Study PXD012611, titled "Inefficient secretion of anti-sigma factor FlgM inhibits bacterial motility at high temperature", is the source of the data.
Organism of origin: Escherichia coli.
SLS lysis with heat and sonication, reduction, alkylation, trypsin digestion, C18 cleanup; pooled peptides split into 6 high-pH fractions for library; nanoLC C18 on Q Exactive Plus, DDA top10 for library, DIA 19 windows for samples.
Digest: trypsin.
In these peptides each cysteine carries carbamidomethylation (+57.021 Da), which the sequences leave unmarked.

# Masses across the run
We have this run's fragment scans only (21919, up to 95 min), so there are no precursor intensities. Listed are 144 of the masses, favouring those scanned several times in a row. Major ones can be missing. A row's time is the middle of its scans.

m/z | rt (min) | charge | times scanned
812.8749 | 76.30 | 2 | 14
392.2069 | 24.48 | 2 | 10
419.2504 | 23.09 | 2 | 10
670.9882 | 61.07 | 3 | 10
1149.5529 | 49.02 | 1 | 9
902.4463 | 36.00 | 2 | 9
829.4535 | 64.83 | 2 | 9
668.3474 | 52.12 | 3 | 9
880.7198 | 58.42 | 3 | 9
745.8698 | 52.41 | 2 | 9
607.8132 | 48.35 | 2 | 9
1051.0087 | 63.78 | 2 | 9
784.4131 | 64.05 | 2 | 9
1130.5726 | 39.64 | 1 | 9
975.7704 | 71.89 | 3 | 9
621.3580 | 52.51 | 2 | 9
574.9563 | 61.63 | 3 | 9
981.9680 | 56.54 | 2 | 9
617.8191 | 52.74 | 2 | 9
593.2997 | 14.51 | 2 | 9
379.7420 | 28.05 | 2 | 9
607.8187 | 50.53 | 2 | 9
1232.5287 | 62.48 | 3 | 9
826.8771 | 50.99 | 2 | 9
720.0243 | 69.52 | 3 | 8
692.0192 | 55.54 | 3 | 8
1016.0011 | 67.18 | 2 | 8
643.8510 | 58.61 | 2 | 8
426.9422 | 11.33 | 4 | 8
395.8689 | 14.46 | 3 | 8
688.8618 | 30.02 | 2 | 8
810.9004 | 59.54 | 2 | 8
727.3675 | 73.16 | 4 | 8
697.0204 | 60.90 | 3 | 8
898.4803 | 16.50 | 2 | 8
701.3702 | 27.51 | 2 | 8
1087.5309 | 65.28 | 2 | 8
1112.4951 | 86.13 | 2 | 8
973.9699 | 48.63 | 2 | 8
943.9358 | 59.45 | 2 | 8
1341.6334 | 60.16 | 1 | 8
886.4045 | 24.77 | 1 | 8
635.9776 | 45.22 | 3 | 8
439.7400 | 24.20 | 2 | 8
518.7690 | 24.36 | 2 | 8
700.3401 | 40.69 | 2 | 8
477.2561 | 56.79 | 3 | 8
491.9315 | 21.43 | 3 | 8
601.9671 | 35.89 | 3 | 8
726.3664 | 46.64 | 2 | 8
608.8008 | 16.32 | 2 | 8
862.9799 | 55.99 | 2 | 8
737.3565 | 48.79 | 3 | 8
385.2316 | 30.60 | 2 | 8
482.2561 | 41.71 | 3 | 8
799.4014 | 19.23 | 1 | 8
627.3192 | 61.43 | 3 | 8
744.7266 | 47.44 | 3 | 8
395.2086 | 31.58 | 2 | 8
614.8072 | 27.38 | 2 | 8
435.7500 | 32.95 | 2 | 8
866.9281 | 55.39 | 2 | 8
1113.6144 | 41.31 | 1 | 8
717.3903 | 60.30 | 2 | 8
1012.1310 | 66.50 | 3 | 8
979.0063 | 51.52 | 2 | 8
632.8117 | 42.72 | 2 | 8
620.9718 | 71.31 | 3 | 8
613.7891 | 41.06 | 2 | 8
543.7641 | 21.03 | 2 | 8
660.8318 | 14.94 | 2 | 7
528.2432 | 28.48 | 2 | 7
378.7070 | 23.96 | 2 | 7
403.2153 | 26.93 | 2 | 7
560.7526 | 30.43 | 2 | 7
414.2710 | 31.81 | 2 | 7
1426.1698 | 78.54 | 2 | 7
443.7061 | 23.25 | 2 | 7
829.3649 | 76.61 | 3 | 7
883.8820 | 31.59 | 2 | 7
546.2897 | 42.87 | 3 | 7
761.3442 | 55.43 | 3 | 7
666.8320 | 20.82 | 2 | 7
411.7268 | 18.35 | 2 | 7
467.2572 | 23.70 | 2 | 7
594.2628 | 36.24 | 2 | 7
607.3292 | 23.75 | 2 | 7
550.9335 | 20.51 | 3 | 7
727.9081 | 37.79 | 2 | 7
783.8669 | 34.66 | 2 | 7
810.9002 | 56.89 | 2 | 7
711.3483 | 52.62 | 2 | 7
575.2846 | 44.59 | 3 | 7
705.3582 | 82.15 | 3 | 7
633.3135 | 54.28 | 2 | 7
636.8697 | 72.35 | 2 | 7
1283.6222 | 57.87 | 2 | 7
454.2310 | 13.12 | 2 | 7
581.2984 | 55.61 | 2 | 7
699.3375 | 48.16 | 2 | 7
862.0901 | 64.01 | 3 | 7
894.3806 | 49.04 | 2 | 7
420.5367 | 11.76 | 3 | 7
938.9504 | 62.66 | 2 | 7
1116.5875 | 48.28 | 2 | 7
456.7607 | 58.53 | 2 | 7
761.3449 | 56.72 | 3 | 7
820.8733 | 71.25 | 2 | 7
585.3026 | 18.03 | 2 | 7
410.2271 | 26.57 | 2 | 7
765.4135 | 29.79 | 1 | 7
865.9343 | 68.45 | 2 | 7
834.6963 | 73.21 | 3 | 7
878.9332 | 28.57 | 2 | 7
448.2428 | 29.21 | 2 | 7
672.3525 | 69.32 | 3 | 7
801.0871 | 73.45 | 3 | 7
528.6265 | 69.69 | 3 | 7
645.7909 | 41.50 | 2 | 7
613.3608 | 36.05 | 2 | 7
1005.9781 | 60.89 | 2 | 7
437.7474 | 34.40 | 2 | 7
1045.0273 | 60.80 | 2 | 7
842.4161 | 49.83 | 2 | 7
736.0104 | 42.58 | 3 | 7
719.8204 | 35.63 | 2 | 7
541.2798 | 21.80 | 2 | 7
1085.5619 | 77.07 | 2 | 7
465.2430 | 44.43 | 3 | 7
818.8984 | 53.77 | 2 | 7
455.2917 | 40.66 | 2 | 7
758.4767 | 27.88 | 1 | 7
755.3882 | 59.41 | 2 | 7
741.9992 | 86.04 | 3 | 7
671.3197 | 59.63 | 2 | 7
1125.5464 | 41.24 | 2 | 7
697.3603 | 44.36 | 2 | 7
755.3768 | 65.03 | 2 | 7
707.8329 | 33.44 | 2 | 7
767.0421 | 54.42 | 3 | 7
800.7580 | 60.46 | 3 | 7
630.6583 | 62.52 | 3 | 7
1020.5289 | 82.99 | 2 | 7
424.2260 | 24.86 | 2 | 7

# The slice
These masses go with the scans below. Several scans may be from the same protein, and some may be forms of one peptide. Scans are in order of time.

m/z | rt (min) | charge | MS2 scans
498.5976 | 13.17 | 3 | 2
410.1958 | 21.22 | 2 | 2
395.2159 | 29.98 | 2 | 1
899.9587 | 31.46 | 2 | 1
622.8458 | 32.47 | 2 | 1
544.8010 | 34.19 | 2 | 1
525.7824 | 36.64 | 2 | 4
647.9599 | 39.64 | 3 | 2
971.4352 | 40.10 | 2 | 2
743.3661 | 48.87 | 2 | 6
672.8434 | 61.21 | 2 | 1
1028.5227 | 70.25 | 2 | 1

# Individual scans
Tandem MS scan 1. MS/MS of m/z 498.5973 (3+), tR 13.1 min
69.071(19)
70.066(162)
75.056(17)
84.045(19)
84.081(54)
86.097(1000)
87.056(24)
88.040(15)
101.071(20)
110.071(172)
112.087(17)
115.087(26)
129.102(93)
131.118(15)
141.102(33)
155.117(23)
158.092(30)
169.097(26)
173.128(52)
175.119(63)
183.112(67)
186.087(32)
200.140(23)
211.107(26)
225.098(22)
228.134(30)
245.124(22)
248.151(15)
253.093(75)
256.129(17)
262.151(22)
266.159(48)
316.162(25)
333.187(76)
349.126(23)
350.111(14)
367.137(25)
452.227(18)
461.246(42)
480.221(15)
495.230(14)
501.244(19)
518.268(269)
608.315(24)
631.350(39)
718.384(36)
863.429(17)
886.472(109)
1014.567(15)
Peak assignments:
70.07: immonium P
84.05: immonium Q-NH3
84.08: immonium K-NH3
86.10: immonium L/I
87.06: immonium N
88.04: immonium D
101.07: immonium Q
110.07: immonium H
112.09: immonium R-NH3
141.10: internal PA-CO
158.09: y1-NH3
169.10: internal PA
175.12: y1
186.09: internal GQ
200.14: a2
211.11: b2-NH3
225.10: internal DH-CO
228.13: b2
245.12: y2-NH3
253.09: internal DH
256.13: internal PAS
262.15: y2
266.16: internal HK
316.16: y3-NH3
333.19: y3
367.14: internal NDH
452.23: a4
461.25: y4
480.22: b4
495.23: internal NDHK
501.24: y5-NH3
518.27: y5
608.32: b5
631.35: y6
718.38: y7
863.43: b8
886.47: y9
1014.57: y10
Call: LNDHKPASIGQASR
Confidence in the match: secure, 99%

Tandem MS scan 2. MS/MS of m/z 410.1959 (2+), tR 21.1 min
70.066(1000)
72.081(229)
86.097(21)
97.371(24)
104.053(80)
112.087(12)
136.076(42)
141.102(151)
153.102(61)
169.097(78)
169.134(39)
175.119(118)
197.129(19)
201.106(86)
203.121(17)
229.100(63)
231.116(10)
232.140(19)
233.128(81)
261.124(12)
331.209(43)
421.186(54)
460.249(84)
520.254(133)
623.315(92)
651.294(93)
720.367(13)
Peak assignments:
70.07: immonium P
72.08: immonium V
104.05: immonium M
112.09: immonium R-NH3
141.10: a2
169.10: b2
175.12: y1
201.11: internal PM-CO
203.12: internal MV-CO
229.10: internal PM
231.12: internal MV
421.19: y3
520.25: y4
651.29: y5
Call: APMVMDR
Confidence in the match: secure, 98%
Further peaks fit a co-eluting peptide: VPYEVGR (2+), giving b2 197.13, y2 232.14, y3 331.21, y4 460.25, y5 623.32, y6 720.37

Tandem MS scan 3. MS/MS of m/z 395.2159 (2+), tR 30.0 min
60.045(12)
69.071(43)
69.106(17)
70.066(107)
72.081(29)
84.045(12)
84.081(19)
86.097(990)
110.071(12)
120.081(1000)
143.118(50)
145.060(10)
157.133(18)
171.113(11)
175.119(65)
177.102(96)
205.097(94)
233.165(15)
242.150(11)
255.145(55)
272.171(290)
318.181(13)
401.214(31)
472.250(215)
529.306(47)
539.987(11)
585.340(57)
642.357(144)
Peak assignments:
70.07: immonium P
84.05: immonium E-H2O
86.10: immonium L/I
120.08: immonium F
143.12: internal GI-CO
171.11: internal GI
175.12: y1
177.10: a2
205.10: b2
242.15: internal GIA
255.15: y2-NH3
272.17: y2
318.18: b3
401.21: y3
472.25: y4
585.34: y5
642.36: y6
Call: FGIAEPR
Confidence in the match: secure, 99%

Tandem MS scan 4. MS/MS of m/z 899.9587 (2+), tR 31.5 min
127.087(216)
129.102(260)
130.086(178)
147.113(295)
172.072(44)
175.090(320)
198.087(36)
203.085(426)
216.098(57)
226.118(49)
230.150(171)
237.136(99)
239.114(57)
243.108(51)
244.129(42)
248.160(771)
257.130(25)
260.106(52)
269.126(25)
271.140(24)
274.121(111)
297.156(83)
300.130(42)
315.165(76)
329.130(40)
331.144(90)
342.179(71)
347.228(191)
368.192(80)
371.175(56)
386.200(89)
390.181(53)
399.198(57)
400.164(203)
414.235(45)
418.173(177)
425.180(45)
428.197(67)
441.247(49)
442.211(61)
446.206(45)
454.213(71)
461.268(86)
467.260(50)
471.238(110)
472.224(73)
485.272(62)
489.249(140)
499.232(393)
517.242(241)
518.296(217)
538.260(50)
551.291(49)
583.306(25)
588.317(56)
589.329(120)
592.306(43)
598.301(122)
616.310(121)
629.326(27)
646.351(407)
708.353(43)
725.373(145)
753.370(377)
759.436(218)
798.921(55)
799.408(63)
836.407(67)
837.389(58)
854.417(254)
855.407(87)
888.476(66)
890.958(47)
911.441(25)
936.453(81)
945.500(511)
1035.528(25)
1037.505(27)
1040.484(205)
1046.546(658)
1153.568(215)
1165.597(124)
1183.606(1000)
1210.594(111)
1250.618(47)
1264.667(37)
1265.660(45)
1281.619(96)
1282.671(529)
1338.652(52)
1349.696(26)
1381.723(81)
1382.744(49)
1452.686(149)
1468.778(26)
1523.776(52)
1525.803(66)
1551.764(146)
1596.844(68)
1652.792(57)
Peak assignments:
129.10: y1-H2O
130.09: y1-NH3
147.11: y1
172.07: internal GN
175.09: a2
198.09: internal AGS-H2O
203.09: b2
216.10: internal AGS
226.12: internal GSV-H2O
230.15: y2-H2O
237.14: internal VH
239.11: internal HT
243.11: internal AGN
244.13: internal GSV
248.16: y2
260.11: internal MAG
271.14: internal GNV
274.12: b3
297.16: internal NVT-H2O
300.13: internal GAGN
315.17: internal NVT
331.14: b4
342.18: internal AGNV
347.23: y3
390.18: a5
400.16: b5-H2O
418.17: b5
425.18: internal HTGE
461.27: y4
489.25: a6
499.23: b6-H2O
517.24: b6
518.30: y5
583.31: y12-H2O++
588.32: a7
589.33: y6
592.31: y12++
598.30: b7-H2O
616.31: b7
629.33: y7-NH3
646.35: y7
725.37: a8
753.37: b8
759.44: y8
798.92: y17++
836.41: b9-H2O
854.42: b9
888.48: y9
890.96: prec-H2O++
911.44: b10
945.50: y10
1040.48: b11
1046.55: y11
1153.57: b12
1165.60: y12-H2O
1183.61: y12
1210.59: b13
1264.67: y13-H2O
1265.66: y13-NH3
1281.62: b14
1282.67: y13
1338.65: b15
1452.69: b16
1468.78: y15
1525.80: y16
1551.76: b17
1596.84: y17
1652.79: b18
Call: AMAGSVVHTGEIGAGNVTK
Confidence in the match: secure, 99%

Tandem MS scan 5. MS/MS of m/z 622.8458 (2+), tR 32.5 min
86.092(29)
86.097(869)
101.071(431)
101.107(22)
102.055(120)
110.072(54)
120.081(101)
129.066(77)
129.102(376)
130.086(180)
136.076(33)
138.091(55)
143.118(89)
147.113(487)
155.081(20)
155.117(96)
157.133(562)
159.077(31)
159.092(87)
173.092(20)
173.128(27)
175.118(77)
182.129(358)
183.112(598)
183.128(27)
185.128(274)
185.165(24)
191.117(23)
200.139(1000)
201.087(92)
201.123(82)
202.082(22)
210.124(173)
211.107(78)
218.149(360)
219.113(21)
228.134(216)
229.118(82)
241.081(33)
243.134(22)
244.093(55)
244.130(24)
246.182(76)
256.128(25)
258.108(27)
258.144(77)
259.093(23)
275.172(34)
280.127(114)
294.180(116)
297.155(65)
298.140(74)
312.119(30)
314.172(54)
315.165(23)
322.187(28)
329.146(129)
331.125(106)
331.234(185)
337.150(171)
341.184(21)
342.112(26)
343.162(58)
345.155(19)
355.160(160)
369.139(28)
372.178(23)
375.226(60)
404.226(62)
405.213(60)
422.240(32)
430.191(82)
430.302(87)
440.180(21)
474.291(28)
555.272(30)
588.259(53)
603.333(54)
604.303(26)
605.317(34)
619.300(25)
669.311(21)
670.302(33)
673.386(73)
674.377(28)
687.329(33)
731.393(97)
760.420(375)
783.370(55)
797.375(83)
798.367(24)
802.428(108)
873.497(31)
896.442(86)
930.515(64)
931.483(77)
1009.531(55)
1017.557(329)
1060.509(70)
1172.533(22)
Peak assignments:
86.10: immonium L/I
101.07: a1
101.11: immonium K
102.06: immonium E
129.10: y1-H2O
130.09: y1-NH3
147.11: y1
157.13: internal IA-CO
185.13: internal IA
200.14: a2
201.12: y2-NH3
202.08: internal SN
210.12: b2-H2O
211.11: b2-NH3
218.15: y2
228.13: b2
229.12: internal EV
244.09: internal NE
244.13: internal VSG
258.14: internal SGL
297.16: b3-H2O
298.14: b3-NH3
315.17: b3
331.13: internal SNE
331.23: y3
343.16: internal NEV
355.16: b4-NH3
430.19: internal SNEV
430.30: y4
555.27: b6-NH3
673.39: y6
760.42: y7
797.38: b8-H2O
798.37: b8-NH3
873.50: y8
896.44: b9-H2O
1009.53: b10-H2O
1017.56: y10
Call: QVSGLSNEVIAK
Confidence in the match: secure, 99%

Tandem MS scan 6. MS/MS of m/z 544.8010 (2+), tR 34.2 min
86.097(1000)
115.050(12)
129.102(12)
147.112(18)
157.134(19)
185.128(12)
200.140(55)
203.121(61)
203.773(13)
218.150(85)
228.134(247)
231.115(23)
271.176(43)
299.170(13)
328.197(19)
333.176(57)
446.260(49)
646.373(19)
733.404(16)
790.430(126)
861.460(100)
Peak assignments:
86.10: immonium L/I
115.05: b2
129.10: y1-H2O
147.11: y1
157.13: internal LA-CO
185.13: internal LA
200.14: a3
218.15: y2
228.13: b3
271.18: a4
299.17: b4
333.18: y3
446.26: y4
646.37: y6
733.40: y7
790.43: y8
861.46: y9
Call: GGLAGSTVLDAK
Confidence in the match: secure, 99%

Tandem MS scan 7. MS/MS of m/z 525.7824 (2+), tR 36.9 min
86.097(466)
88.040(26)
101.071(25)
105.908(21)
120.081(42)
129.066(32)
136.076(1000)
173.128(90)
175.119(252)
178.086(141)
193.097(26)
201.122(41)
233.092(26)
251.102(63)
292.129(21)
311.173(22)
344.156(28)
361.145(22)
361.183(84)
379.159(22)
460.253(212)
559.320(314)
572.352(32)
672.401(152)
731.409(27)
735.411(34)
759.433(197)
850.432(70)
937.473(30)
Peak assignments:
86.10: immonium L/I
88.04: immonium D
101.07: a2
129.07: b2
136.08: immonium Y
173.13: internal SL-CO
175.12: y1
201.12: internal SL
233.09: internal YS-H2O
251.10: internal YS
292.13: b3
344.16: y3-NH3
361.18: y3
379.16: b4
460.25: y4
559.32: y5
672.40: y6
759.43: y7
Call: AGYSLVVADR
Confidence in the match: secure, 99%

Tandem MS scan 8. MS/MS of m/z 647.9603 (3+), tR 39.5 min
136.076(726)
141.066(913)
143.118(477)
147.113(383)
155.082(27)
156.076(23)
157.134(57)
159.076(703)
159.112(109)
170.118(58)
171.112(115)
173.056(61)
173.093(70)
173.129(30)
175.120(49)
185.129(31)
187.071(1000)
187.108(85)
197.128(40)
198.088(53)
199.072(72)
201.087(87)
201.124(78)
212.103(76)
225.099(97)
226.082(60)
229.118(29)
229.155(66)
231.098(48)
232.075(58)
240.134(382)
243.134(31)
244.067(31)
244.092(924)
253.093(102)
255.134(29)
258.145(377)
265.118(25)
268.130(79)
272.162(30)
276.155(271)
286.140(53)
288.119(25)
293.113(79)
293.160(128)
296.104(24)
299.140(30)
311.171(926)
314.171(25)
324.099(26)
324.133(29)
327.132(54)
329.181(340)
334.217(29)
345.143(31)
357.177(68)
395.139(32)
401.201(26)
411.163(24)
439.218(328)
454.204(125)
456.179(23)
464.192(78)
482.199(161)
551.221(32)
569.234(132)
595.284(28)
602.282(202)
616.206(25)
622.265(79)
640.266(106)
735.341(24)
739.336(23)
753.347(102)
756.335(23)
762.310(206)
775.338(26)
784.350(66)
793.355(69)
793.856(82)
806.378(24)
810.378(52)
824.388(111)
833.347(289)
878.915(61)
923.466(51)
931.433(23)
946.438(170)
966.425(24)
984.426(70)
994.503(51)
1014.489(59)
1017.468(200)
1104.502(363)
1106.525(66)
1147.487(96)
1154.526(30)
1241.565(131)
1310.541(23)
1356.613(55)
Peak assignments:
136.08: immonium Y
143.12: internal GL-CO
147.11: y1
155.08: internal TA-H2O
157.13: internal AL-CO
159.08: a2
171.11: internal GL
173.06: internal DG
173.09: internal TA
185.13: internal AL
187.07: b2
225.10: internal HS
226.08: b3-H2O
232.08: internal AC
244.09: b3
253.09: internal DH
258.15: y2-H2O
265.12: internal YE-CO
272.16: internal LGT
276.16: y2
286.14: internal DGL
288.12: internal TAD
293.11: internal YE
296.10: internal CY-CO
299.14: internal YY-CO
324.10: internal CY
324.13: internal ADH
327.13: internal YY
329.18: a4
345.14: internal GTAD
357.18: b4
395.14: internal ACY
411.16: internal ADHS
439.22: y3
454.20: b10-H2O++
456.18: internal YYE
602.28: y4
616.21: internal CYYE
756.34: y13-NH3++
762.31: y5
784.35: y14-H2O++
793.36: y14++
793.86: y14++ M+1
833.35: y6
946.44: y7
1017.47: y8
1104.50: y9
1241.57: y10
Call: ADGLGTADHSALACYYEK
Confidence in the match: secure, 99%

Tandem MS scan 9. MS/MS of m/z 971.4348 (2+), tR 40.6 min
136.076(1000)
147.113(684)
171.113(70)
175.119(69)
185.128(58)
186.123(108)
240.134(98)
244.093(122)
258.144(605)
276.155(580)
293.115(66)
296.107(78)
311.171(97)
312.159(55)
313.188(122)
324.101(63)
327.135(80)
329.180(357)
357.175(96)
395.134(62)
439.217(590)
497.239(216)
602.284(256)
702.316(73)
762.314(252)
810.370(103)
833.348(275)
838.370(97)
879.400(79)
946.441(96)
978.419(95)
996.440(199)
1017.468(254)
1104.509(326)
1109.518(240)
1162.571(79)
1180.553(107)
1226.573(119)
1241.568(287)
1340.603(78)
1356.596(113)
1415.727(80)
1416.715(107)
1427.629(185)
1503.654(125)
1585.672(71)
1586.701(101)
Same neutral mass as scan 8, in a different charge state. The peaks in common include scan 8's y3, y4, y5, y6, y7, y8, y9 and y10.
Peak assignments:
136.08: immonium Y
147.11: y1
171.11: internal GL
185.13: internal AL
244.09: b3
258.14: y2-H2O
276.16: y2
293.12: internal YE
296.11: internal CY-CO
324.10: internal CY
327.14: internal YY
329.18: a4
357.18: b4
439.22: y3
497.24: b6-H2O
602.28: y4
762.31: y5
810.37: a9
833.35: y6
838.37: b9
946.44: y7
978.42: b11-H2O
996.44: b11
1017.47: y8
1104.51: y9
1109.52: b12
1162.57: b13-H2O
1180.55: b13
1241.57: y10
1340.60: b14
1356.60: y11
1427.63: y12
1503.65: b15
1585.67: y14
Call: ADGLGTADHSALACYYEK
Confidence in the match: secure, 99%

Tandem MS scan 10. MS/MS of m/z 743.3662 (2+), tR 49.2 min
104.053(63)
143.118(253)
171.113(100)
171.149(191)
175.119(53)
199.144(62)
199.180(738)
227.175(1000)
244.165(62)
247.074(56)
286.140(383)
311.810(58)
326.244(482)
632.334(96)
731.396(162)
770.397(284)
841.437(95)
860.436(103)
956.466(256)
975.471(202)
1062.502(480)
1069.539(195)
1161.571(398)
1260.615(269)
Peak assignments:
104.05: immonium M
143.12: a2
171.11: b2
244.17: y2
286.14: b3
770.40: y8
841.44: y9
956.47: y10
1069.54: y11
Call: GIDMLDAPVSGGEPK
Confidence in the match: secure, 99%
Further peaks fit a co-eluting peptide: IIVVSDEVAADTVR (2+), giving y1 175.12, b2 227.18, b3 326.24, y6 632.33, y9 975.47, y10 1062.50, y11 1161.57

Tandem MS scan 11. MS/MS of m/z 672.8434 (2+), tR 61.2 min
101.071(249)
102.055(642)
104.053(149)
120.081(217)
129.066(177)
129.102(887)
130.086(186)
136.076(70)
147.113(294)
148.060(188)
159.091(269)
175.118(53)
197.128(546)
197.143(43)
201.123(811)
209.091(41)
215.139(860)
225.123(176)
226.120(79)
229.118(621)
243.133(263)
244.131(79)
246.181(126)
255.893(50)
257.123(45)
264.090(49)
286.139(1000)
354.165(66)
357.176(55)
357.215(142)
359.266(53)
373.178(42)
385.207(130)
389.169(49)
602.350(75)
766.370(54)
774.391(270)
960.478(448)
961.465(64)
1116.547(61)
Peak assignments:
101.07: immonium Q
129.10: y1-H2O
130.09: y1-NH3
147.11: y1
159.09: immonium W
201.12: a2
229.12: b2
246.18: y2
286.14: b3
357.18: internal QDL
357.22: a4
359.27: y3
385.21: b4
602.35: y5
774.39: y7
960.48: y8
Call: DLGVWGDQDLVK
Confidence in the match: secure, 99%

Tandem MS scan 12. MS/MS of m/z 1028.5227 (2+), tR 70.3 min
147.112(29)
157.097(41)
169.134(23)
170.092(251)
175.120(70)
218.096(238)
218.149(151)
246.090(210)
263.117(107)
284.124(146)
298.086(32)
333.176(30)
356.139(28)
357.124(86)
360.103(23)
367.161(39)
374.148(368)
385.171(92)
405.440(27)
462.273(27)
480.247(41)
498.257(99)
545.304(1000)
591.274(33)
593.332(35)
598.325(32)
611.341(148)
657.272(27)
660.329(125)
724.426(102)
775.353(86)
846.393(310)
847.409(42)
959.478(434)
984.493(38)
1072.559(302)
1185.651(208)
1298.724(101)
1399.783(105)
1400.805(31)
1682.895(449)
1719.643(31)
Peak assignments:
175.12: y1
218.10: a2
246.09: b2
284.12: internal PGE
356.14: b3-H2O
357.12: b3-NH3
374.15: b3
385.17: internal PGET
480.25: y9++
498.26: internal PGETL
545.30: y5
593.33: y11++
611.34: internal PGETLL
657.27: b6
660.33: y6
775.35: y7
846.39: y8
959.48: y9
984.49: b9
1072.56: y10
1185.65: y11
1298.72: y12
1399.78: y13
1682.90: y16
Call: NMQPGETLLIIADDPATTR
Confidence in the match: secure, 99%

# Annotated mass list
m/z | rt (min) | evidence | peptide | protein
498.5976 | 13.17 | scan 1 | LNDHKPASIGQASR | mnmG
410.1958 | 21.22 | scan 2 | APMVMDR | garR
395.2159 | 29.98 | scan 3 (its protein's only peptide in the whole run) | FGIAEPR | pdxA (rests on one peptide)
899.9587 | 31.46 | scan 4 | AMAGSVVHTGEIGAGNVTK | garR
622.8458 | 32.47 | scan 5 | QVSGLSNEVIAK | mnmG
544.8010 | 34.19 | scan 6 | GGLAGSTVLDAK | garR
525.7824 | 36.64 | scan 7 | AGYSLVVADR | garR
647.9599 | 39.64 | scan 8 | ADGLGTADHSALACYYEK | garR
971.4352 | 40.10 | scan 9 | ADGLGTADHSALACYYEK | garR
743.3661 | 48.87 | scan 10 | GIDMLDAPVSGGEPK | garR
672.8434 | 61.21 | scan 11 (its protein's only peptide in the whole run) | DLGVWGDQDLVK | nmpC (rests on one peptide)
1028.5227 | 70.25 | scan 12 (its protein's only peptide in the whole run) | NMQPGETLLIIADDPATTR | tusA (rests on one peptide)

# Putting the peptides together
- Scans 1 and 5: 2 peptides of tRNA uridine 5-carboxymethylaminomethyl modification enzyme MnmG (mnmG, Q8XAY0). These scans cover residues 578-603 of its 629 residues.
- Scans 2, 4, 6, 7, 8, 9 and 10: 6 peptides of 2-hydroxy-3-oxopropionate reductase (garR, P0ABQ2). These scans cover residues 22-31, 112-126, 152-170, 207-225 and 269-286 of its 294 residues.